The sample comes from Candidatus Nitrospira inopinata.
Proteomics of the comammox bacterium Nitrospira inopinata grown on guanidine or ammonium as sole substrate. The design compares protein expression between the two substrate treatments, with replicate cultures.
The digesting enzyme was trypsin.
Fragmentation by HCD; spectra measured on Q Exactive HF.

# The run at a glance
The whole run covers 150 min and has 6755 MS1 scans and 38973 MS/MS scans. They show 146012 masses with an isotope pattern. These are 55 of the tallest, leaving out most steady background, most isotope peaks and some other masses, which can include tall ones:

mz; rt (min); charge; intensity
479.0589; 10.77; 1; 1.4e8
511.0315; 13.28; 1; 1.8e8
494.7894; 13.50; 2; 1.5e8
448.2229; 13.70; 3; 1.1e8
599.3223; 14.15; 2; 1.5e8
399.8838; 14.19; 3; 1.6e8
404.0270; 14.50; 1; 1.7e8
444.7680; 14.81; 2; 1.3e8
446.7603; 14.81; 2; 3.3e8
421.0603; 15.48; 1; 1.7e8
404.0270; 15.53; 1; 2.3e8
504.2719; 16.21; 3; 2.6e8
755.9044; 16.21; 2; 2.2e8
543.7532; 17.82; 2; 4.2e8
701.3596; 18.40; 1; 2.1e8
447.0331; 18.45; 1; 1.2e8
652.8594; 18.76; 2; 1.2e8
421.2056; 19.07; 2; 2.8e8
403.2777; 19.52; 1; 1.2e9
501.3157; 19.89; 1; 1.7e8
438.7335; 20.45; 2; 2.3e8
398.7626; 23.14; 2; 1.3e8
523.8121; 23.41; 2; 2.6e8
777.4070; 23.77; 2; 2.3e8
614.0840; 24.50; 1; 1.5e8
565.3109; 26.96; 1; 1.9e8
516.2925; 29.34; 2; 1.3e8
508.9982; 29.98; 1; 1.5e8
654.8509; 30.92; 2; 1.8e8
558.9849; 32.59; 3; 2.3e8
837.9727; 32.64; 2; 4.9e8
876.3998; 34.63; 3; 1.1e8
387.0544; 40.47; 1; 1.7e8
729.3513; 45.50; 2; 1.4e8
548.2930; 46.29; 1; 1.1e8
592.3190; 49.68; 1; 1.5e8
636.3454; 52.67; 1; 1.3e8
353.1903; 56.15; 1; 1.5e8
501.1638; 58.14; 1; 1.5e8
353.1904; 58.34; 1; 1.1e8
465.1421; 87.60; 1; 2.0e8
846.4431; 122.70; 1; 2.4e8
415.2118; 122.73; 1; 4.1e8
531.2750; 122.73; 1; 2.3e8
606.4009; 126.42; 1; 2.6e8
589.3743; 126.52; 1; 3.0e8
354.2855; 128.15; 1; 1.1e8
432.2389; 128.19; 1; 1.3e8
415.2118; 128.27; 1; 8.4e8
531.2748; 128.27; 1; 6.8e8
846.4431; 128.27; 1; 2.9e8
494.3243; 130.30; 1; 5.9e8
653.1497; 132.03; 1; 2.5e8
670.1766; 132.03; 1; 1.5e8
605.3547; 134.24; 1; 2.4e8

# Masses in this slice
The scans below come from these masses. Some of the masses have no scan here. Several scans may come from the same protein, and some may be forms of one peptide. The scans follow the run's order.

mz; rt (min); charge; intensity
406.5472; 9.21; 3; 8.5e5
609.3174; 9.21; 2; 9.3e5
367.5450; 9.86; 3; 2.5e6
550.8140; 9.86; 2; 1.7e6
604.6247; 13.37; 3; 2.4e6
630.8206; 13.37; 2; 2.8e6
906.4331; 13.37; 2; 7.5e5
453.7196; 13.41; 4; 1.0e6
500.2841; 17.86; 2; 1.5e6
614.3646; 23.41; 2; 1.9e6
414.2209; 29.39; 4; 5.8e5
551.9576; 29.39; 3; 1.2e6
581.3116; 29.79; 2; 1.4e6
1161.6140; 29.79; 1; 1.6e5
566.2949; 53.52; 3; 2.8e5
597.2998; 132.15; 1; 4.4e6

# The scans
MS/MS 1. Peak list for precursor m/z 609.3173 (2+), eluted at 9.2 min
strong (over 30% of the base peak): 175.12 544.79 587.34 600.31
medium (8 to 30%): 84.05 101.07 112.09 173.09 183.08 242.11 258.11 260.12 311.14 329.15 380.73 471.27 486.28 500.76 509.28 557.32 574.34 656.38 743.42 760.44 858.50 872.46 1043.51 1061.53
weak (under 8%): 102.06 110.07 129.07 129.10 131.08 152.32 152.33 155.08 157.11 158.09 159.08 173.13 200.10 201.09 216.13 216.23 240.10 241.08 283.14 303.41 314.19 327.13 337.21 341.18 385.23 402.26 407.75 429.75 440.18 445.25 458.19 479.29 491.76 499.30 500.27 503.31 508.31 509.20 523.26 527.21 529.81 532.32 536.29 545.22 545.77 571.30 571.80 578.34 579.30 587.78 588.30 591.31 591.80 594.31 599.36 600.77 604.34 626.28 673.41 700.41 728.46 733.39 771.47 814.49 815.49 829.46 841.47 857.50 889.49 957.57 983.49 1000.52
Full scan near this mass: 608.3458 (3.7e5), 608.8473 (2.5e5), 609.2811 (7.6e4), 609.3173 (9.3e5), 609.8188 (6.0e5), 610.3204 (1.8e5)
Fragment matches:
175.12 y1 +R
402.26 y3 +AR
503.31 y4 +T
574.34 y5 +A
673.41 y6 +V
337.21 y6++
760.44 y7 +S
380.73 y7++
889.49 y8 +E
445.25 y8++
509.28 y9++ +Q
544.79 y10++ +A
201.09 b2 +EA
329.15 b3 +Q
458.19 b4 +E
545.22 b5 +S
1043.51 b10
157.11 y1-H2O
158.09 y1-NH3
314.19 y2-NH3
385.23 y3-NH3
486.28 y4-NH3
557.32 y5-NH3
656.38 y6-NH3
743.42 y7-NH3
872.46 y8-NH3
1000.52 y9-NH3
500.27 y9-H2O++
500.76 y9-NH3++
536.29 y10-NH3++
183.08 b2-H2O
311.14 b3-H2O
440.18 b4-H2O
527.21 b5-H2O
626.28 b6-H2O
102.06 a1
173.09 a2
600.31 parent-H2O++
200.10 internal AQ
240.10 internal QE-H2O
258.11 internal QE
84.05 Imm-E-H2O
101.07 Imm-Q
112.09 Imm-R-NH3
ID: EAQESVATARR
How sure: high, 99%
Source protein: Putative Response regulator (NITINOP_2561, A0A0S4KVX9, Candidatus Nitrospira)

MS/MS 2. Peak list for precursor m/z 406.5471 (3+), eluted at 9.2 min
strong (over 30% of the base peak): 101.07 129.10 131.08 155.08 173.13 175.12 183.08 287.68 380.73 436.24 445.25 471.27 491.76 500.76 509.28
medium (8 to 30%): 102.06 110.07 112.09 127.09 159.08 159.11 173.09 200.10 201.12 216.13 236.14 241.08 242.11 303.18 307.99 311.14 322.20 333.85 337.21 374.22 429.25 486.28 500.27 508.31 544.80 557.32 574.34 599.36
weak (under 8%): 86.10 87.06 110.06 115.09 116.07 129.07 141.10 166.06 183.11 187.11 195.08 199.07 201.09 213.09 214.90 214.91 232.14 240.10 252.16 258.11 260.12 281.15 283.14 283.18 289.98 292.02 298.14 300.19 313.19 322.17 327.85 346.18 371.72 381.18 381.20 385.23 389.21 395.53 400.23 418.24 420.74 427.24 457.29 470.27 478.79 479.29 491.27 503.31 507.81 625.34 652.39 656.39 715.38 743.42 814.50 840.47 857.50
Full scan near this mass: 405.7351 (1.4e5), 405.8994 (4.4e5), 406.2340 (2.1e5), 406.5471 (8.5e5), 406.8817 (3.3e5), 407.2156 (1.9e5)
Same neutral mass as scan 1, at another charge and at about the same time. Shared peaks include scan 1's y1, y4, y5, y6++, y7++, y8++, y9++ and y10++.
Fragment matches:
175.12 y1 +R
503.31 y4 +TAR
252.16 y4++
574.34 y5 +A
287.68 y5++
337.21 y6++ +V
380.73 y7++ +S
445.25 y8++ +E
509.28 y9++ +Q
544.80 y10++ +A
201.09 b2 +EA
385.23 y3-NH3
486.28 y4-NH3
557.32 y5-NH3
656.39 y6-NH3
743.42 y7-NH3
371.72 y7-H2O++
436.24 y8-H2O++
500.27 y9-H2O++
500.76 y9-NH3++
183.08 b2-H2O
311.14 b3-H2O
102.06 a1
173.09 a2
159.11 internal SV-CO
187.11 internal SV
200.10 internal AQ
240.10 internal QE-H2O
258.11 internal QE
400.23 internal ATAR
101.07 Imm-Q
112.09 Imm-R-NH3
ID: EAQESVATARR
How sure: high, 99%
Source protein: Putative Response regulator (NITINOP_2561, A0A0S4KVX9, Candidatus Nitrospira)

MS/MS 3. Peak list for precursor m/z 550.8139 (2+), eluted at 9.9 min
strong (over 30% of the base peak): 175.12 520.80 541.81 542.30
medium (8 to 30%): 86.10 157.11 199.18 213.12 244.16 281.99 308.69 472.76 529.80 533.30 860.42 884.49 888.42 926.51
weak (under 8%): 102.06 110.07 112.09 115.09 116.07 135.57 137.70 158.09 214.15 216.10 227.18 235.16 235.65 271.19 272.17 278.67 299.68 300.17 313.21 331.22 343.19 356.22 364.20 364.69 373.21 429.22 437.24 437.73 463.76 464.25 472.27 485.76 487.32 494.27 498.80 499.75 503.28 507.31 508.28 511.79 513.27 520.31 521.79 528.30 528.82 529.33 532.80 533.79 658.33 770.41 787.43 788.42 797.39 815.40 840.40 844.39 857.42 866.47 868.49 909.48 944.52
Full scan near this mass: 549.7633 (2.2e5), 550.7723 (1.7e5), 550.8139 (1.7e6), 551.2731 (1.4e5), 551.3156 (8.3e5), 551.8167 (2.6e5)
Fragment matches:
175.12 y1 +R
331.22 y2 +R
487.32 y3 +R
308.69 y4++ +E
373.21 y5++ +E
437.73 y6++ +E
494.27 y7++ +L
227.18 b2 +LL
356.22 b3 +E
770.41 b6 +EER
926.51 b7 +R
463.76 b7++
157.11 y1-H2O
158.09 y1-NH3
313.21 y2-H2O
299.68 y4-H2O++
300.17 y4-NH3++
364.20 y5-H2O++
364.69 y5-NH3++
857.42 y6-NH3
429.22 y6-NH3++
485.76 y7-NH3++
909.48 b7-NH3
199.18 a2
541.81 parent-H2O++
542.30 parent-NH3++
86.10 Imm-L/I
102.06 Imm-E
112.09 Imm-R-NH3
464.25 b7++ M+1
ID: LLEEERRR
How sure: fairly high, 95%
Source protein: Putative Response regulator (NITINOP_2561, A0A0S4KVX9, Candidatus Nitrospira)

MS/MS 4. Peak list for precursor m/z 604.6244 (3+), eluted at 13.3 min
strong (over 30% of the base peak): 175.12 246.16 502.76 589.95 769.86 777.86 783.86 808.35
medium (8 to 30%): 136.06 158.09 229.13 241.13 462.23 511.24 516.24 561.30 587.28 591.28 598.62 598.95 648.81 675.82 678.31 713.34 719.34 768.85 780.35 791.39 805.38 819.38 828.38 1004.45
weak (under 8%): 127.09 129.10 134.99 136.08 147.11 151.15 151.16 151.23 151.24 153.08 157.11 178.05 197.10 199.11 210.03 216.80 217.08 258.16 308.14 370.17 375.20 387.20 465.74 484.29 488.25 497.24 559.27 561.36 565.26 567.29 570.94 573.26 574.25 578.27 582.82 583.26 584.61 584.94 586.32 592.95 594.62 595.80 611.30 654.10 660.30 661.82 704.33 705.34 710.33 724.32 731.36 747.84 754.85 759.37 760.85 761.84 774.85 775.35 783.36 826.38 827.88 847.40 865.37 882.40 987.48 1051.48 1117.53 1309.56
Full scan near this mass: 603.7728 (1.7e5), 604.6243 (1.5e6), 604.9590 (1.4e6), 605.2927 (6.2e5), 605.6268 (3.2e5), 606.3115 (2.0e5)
Fragment matches:
175.12 y1 +R
246.16 y2 +A
375.20 y3 +E
462.23 y4 +S
591.28 y5 +E
678.31 y6 +S
791.39 y7 +L
502.76 y9++ +GR
567.29 y10++ +E
648.81 y11++ +Y
713.34 y12++ +E
777.86 y13++ +E
570.94 y14+++ +R
258.16 b2 +TR
387.20 b3 +E
516.24 b4 +E
808.35 b6 +YE
865.37 b7 +G
511.24 b8++ +R
611.30 b10++ +LS
675.82 b11++ +E
719.34 b12++ +S
783.86 b13++ +E
819.38 b14++ +A
157.11 y1-H2O
158.09 y1-NH3
229.13 y2-NH3
573.26 y5-H2O
574.25 y5-NH3
660.30 y6-H2O
465.74 y8-NH3++
987.48 y9-NH3
704.33 y12-H2O++
768.85 y13-H2O++
847.40 y14-NH3++
241.13 b2-NH3
370.17 b3-NH3
1004.45 b8-NH3
1117.53 b9-NH3
559.27 b9-NH3++
710.33 b12-H2O++
774.85 b13-H2O++
488.25 a4
780.35 a6
598.62 parent-H2O+++
598.95 parent-NH3+++
217.08 internal SE
136.08 Imm-Y
775.35 b13-H2O++ M+1
ID: TREEYEGRLSESEAR
How sure: high, 99%
Source protein: Putative Response regulator (NITINOP_2561, A0A0S4KVX9, Candidatus Nitrospira)

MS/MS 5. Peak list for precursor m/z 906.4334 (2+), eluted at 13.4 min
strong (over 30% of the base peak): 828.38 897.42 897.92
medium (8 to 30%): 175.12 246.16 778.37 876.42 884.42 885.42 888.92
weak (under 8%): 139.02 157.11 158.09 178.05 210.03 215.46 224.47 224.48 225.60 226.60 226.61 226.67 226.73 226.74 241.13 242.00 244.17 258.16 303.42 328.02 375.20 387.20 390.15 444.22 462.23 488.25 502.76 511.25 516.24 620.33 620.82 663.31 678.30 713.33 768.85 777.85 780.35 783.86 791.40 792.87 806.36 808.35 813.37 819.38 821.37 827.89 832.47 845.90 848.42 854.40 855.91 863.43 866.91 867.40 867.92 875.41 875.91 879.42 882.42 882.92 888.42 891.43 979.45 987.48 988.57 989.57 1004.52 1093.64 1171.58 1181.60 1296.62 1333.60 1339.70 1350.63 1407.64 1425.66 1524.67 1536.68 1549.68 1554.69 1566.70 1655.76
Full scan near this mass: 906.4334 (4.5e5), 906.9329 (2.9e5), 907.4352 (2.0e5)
The same neutral mass as scan 4, in a different charge state and at about the same time. The peaks in common include scan 4's y2, y3, y4, y6, y7, y9++, y12++ and y13++.
Fragment matches:
175.12 y1 +R
246.16 y2 +A
375.20 y3 +E
462.23 y4 +S
678.30 y6 +SE
791.40 y7 +L
1004.52 y9 +GR
502.76 y9++
1296.62 y11 +YE
1425.66 y12 +E
713.33 y12++
1554.69 y13 +E
777.85 y13++
855.91 y14++ +R
258.16 b2 +TR
387.20 b3 +E
516.24 b4 +E
808.35 b6 +YE
1350.63 b11
1566.70 b13 +SE
783.86 b13++
819.38 b14++ +A
157.11 y1-H2O
158.09 y1-NH3
444.22 y4-H2O
987.48 y9-NH3
1407.64 y12-H2O
1536.68 y13-H2O
768.85 y13-H2O++
241.13 b2-NH3
1333.60 b11-NH3
1549.68 b13-NH3
488.25 a4
780.35 a6
897.42 parent-H2O++
897.92 parent-NH3++
ID: TREEYEGRLSESEAR
How sure: high, 99%
Source protein: Putative Response regulator (NITINOP_2561, A0A0S4KVX9, Candidatus Nitrospira)

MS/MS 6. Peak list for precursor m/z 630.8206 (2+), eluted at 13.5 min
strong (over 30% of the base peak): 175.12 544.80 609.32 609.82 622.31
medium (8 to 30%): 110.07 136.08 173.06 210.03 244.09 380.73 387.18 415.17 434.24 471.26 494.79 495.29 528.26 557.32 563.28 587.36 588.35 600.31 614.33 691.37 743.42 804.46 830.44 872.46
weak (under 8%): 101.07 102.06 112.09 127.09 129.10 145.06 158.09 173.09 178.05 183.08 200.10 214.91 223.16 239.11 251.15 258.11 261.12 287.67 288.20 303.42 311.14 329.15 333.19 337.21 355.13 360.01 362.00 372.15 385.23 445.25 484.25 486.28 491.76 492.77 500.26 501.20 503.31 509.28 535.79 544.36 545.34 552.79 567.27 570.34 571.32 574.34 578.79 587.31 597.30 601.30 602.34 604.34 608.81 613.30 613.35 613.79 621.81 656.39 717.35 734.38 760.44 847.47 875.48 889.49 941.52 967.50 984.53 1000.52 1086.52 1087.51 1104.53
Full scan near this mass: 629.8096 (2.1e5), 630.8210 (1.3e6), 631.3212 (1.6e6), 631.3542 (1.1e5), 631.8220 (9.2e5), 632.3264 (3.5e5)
Against scan 1, this peptide measures about 43.01 Da heavier. Recurring here: scan 1's y5, y6++, y7, y7++, y8, y8++, y9++ and y10++. Shifted by that mass: that scan's b2 to 244.09, b3 to 372.15, b4 to 501.20, b10 to 1086.52.
Fragment matches:
175.12 y1 +R
503.31 y4 +TAR
574.34 y5 +A
287.67 y5++
337.21 y6++ +V
760.44 y7 +S
380.73 y7++
889.49 y8 +E
445.25 y8++
509.28 y9++ +Q
544.80 y10++ +A
173.06 b1 +[Carbamyl]-E
244.09 b2 +A
372.15 b3 +Q
501.20 b4 +E
1086.52 b10
158.09 y1-NH3
385.23 y3-NH3
486.28 y4-NH3
557.32 y5-NH3
656.39 y6-NH3
743.42 y7-NH3
872.46 y8-NH3
1000.52 y9-NH3
535.79 y10-H2O++
355.13 b3-NH3
145.06 a1
621.81 parent-H2O++
622.31 parent-NH3++
311.14 internal AQE-H2O
329.15 internal AQE
101.07 Imm-Q
102.06 Imm-E
112.09 Imm-R-NH3
ID: [Carbamyl]-EAQESVATARR
How sure: fairly high, 90%
Source protein: Putative Response regulator (NITINOP_2561, A0A0S4KVX9, Candidatus Nitrospira)

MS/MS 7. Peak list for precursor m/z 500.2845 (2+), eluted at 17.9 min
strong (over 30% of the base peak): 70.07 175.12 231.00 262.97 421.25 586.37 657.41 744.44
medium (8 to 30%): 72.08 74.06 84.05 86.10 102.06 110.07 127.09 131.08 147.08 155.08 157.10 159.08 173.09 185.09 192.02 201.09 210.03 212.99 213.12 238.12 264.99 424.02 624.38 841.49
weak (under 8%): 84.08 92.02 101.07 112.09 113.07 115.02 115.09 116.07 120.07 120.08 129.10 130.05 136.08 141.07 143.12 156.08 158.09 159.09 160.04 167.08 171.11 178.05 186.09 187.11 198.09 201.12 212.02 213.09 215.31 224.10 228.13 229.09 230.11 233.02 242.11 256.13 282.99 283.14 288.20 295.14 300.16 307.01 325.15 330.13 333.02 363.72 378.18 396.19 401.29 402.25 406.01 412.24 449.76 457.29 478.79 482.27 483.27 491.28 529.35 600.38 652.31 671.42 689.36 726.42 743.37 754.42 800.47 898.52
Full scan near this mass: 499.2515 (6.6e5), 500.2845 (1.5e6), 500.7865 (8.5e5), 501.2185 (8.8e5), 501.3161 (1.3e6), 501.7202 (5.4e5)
Fragment matches:
175.12 y1 +R
288.20 y2 +I
401.29 y3 +I
529.35 y4 +Q
586.37 y5 +G
657.41 y6 +A
744.44 y7 +S
841.49 y8 +P
421.25 y8++
898.52 y9 +G
449.76 y9++
159.08 b2 +TG
256.13 b3 +P
158.09 y1-NH3
726.42 y7-H2O
363.72 y7-H2O++
412.24 y8-H2O++
141.07 b2-H2O
238.12 b3-H2O
325.15 b4-H2O
396.19 b5-H2O
74.06 a1
131.08 a2
228.13 a3
491.28 parent-H2O++
127.09 internal GP-CO
155.08 internal GP
157.10 internal PS-CO
167.08 internal PS-H2O
185.09 internal PS
186.09 internal GQ
224.10 internal GPS-H2O
242.11 internal GPS
70.07 Imm-P
84.05 Imm-Q-NH3
86.10 Imm-L/I
101.07 Imm-Q
112.09 Imm-R-NH3
ID: TGPSAGQIIR
How sure: high, 99%
Source protein: Nitroreductase domain-containing protein (NITINOP_0022, A0A0S4KKX4, Candidatus Nitrospira)

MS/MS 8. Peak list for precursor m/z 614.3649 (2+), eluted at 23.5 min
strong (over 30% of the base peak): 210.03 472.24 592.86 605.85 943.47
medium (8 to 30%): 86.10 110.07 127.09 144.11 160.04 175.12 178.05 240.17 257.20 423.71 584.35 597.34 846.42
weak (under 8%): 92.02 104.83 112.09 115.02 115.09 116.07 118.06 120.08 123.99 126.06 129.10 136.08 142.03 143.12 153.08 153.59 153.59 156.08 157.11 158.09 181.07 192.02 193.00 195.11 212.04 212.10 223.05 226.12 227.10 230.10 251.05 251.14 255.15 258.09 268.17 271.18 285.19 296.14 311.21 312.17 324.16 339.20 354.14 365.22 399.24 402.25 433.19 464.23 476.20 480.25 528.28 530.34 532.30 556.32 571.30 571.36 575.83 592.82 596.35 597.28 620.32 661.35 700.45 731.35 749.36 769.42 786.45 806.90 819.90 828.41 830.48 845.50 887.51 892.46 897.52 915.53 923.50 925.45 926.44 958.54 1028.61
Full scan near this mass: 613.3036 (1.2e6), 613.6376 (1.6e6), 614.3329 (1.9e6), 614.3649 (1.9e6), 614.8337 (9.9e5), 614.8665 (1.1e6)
Fragment matches:
175.12 y1 +R
530.34 y4 +AK[Carbamyl]L
700.45 y6 +IG
958.54 y8 +EE
399.24 b3 +RLE
528.28 b4 +E
769.42 b7 +IGA
157.11 y1-H2O
158.09 y1-NH3
271.18 y2-NH3
923.50 b8-NH3
605.85 parent-NH3++
86.10 Imm-L/I
112.09 Imm-R-NH3
ID: RLEEIGAK[Carbamyl]LR
How sure: low, 40%
Source protein: Putative Response regulator (NITINOP_2561, A0A0S4KVX9, Candidatus Nitrospira), if the peptide is right

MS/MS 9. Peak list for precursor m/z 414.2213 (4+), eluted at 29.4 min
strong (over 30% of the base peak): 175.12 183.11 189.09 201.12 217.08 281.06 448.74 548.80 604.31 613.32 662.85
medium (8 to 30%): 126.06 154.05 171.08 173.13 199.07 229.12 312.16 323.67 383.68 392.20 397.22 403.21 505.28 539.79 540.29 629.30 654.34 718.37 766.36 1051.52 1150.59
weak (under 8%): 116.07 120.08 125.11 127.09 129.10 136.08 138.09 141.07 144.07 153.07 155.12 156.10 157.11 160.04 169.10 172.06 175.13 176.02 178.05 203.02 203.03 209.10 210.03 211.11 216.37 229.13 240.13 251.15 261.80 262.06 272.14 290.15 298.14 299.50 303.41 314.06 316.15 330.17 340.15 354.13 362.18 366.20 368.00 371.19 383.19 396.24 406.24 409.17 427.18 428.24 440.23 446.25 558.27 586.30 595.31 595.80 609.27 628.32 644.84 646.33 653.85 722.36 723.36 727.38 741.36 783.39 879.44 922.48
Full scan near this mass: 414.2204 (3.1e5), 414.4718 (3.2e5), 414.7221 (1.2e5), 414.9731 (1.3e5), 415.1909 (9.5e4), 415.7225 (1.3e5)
Fragment matches:
175.12 y1 +R
290.15 y2 +D
446.25 y3 +R
646.33 y5 +AE
323.67 y5++
783.39 y6 +H
392.20 y6++
261.80 y6+++
448.74 y7++ +L
299.50 y7+++
505.28 y8++ +L
548.80 y9++ +S
366.20 y9+++
613.32 y10++ +E
662.85 y11++ +V
727.38 y12++ +E
201.12 b2 +LS
330.17 b3 +E
540.29 b10++
157.11 y1-H2O
272.14 y2-H2O
428.24 y3-H2O
628.32 y5-H2O
629.30 y5-NH3
766.36 y6-NH3
383.19 y6-H2O++
383.68 y6-NH3++
879.44 y7-NH3
440.23 y7-NH3++
539.79 y9-H2O++
604.31 y10-H2O++
653.85 y11-H2O++
654.34 y11-NH3++
718.37 y12-H2O++
183.11 b2-H2O
312.16 b3-H2O
173.13 a2
189.09 internal SE-CO
199.07 internal SE-H2O
209.10 internal HA
211.11 internal EV-H2O
217.08 internal SE
229.12 internal EV
251.15 internal LH
298.14 internal SEV-H2O
316.15 internal SEV
ID: LSEVESLLHAERDR
How sure: high, 99%
Source protein: Putative Response regulator (NITINOP_2561, A0A0S4KVX9, Candidatus Nitrospira)

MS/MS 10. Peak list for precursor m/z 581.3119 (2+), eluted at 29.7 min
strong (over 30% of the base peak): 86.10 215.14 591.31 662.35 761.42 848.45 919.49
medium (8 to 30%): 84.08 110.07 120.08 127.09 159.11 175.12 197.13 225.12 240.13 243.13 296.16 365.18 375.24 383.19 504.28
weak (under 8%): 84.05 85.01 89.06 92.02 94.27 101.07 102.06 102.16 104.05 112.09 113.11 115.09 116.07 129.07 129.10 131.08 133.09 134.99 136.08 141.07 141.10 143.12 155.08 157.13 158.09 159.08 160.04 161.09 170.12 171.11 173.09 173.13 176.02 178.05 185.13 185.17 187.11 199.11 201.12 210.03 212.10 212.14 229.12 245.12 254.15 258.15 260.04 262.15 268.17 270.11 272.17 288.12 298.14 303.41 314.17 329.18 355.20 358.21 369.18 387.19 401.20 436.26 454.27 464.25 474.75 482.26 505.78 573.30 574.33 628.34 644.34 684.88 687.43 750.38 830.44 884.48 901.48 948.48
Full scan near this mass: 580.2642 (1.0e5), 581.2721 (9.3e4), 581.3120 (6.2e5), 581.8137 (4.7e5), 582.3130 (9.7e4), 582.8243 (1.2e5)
Fragment matches:
175.12 y1 +R
262.15 y2 +S
375.24 y3 +L
504.28 y4 +E
591.31 y5 +S
296.16 y5++
662.35 y6 +A
761.42 y7 +V
848.45 y8 +S
919.49 y9 +A
243.13 b2 +EI
314.17 b3 +A
401.20 b4 +S
158.09 y1-NH3
245.12 y2-NH3
358.21 y3-NH3
573.30 y5-H2O
644.34 y6-H2O
830.44 y8-H2O
901.48 y9-H2O
225.12 b2-H2O
383.19 b4-H2O
482.26 b5-H2O
102.06 a1
215.14 a2
131.08 internal AS-CO
141.07 internal AS-H2O
143.12 internal VA-CO
157.13 internal IA-CO
159.08 internal AS
159.11 internal SV-CO
171.11 internal VA
173.13 internal LS-CO
185.13 internal IA
187.11 internal SV
201.12 internal LS
240.13 internal ASV-H2O
258.15 internal ASV
270.11 internal ASE-H2O
288.12 internal ASE
329.18 internal ASVA
387.19 internal VASE
84.05 Imm-E-H2O
86.10 Imm-L/I
112.09 Imm-R-NH3
ID: EIASVASELSR
How sure: high, 99%
Source protein: Putative Response regulator (NITINOP_2561, A0A0S4KVX9, Candidatus Nitrospira)

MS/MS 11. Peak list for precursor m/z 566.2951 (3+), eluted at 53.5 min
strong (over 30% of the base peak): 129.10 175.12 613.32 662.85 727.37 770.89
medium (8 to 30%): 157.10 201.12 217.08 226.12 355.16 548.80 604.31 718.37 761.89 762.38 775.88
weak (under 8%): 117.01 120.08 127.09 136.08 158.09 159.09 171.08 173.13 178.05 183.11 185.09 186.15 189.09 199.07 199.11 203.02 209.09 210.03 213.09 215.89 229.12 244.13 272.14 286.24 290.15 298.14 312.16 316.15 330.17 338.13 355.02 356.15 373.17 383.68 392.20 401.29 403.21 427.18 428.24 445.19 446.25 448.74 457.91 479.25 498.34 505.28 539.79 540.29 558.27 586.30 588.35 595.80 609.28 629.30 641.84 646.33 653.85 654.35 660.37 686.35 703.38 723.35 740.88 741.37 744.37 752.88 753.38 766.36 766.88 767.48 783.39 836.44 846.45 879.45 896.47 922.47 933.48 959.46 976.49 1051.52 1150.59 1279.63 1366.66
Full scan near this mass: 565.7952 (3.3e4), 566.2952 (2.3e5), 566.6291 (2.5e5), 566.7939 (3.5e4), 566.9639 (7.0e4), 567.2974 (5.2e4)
Relative to scan 9, the neutral mass is about 43.01 Da heavier. Shared peaks include scan 9's y6, y6++, y7++, y8++, y9++, y10++, y11++ and y12++. Shifted by that mass: scan 9's b2 to 244.13, b3 to 373.17.
Fragment matches:
175.12 y1 +R
290.15 y2 +D
446.25 y3 +R
646.33 y5 +AE
783.39 y6 +H
392.20 y6++
896.47 y7 +L
448.74 y7++
505.28 y8++ +L
548.80 y9++ +S
613.32 y10++ +E
662.85 y11++ +V
727.37 y12++ +E
770.89 y13++ +S
157.10 b1 +[Carbamyl]-L
244.13 b2 +S
373.17 b3 +E
761.89 b13++
158.09 y1-NH3
272.14 y2-H2O
428.24 y3-H2O
558.27 y4-NH3
629.30 y5-NH3
766.36 y6-NH3
383.68 y6-NH3++
879.45 y7-NH3
539.79 y9-H2O++
540.29 y9-NH3++
604.31 y10-H2O++
653.85 y11-H2O++
654.35 y11-NH3++
718.37 y12-H2O++
762.38 y13-NH3++
226.12 b2-H2O
355.16 b3-H2O
752.88 b13-H2O++
129.10 a1
173.13 internal SL-CO
183.11 internal SL-H2O
189.09 internal SE-CO
199.07 internal SE-H2O
201.12 internal SL
217.08 internal SE
229.12 internal EV
298.14 internal SEV-H2O
312.16 internal ESL-H2O
316.15 internal SEV
330.17 internal ESL
445.19 internal SEVE
753.38 b13-H2O++ M+1
ID: [Carbamyl]-LSEVESLLHAERDR
How sure: fairly high, 85%
Source protein: Putative Response regulator (NITINOP_2561, A0A0S4KVX9, Candidatus Nitrospira)

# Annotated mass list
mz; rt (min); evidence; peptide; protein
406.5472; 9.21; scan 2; EAQESVATARR; Putative Response regulator (A0A0S4KVX9)
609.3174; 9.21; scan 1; EAQESVATARR; Putative Response regulator (A0A0S4KVX9)
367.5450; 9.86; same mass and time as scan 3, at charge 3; LLEEERRR; Putative Response regulator (A0A0S4KVX9)
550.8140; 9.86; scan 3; LLEEERRR; Putative Response regulator (A0A0S4KVX9)
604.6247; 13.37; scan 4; TREEYEGRLSESEAR; Putative Response regulator (A0A0S4KVX9)
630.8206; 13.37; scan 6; [Carbamyl]-EAQESVATARR; Putative Response regulator (A0A0S4KVX9)
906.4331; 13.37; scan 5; TREEYEGRLSESEAR; Putative Response regulator (A0A0S4KVX9)
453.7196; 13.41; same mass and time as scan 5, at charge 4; TREEYEGRLSESEAR; Putative Response regulator (A0A0S4KVX9)
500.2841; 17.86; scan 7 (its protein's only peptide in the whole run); TGPSAGQIIR; Nitroreductase domain-containing protein (A0A0S4KKX4) (rests on one peptide)
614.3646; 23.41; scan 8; RLEEIGAK[Carbamyl]LR (only a guess); Putative Response regulator (A0A0S4KVX9), if the peptide is right
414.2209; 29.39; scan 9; LSEVESLLHAERDR; Putative Response regulator (A0A0S4KVX9)
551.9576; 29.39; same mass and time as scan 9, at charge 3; LSEVESLLHAERDR; Putative Response regulator (A0A0S4KVX9)
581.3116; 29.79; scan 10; EIASVASELSR; Putative Response regulator (A0A0S4KVX9)
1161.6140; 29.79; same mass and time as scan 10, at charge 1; EIASVASELSR; Putative Response regulator (A0A0S4KVX9)
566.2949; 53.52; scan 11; [Carbamyl]-LSEVESLLHAERDR; Putative Response regulator (A0A0S4KVX9)
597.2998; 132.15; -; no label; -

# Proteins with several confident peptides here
- Scans 1, 2, 3, 4, 5, 6, 9, 10 and 11: 5 peptides of Putative Response regulator (NITINOP_2561, A0A0S4KVX9, Candidatus Nitrospira). These scans cover residues 192-205, 229-236, 263-273, 364-378 and 426-436 of its 445 residues. Scan 8 may belong here too.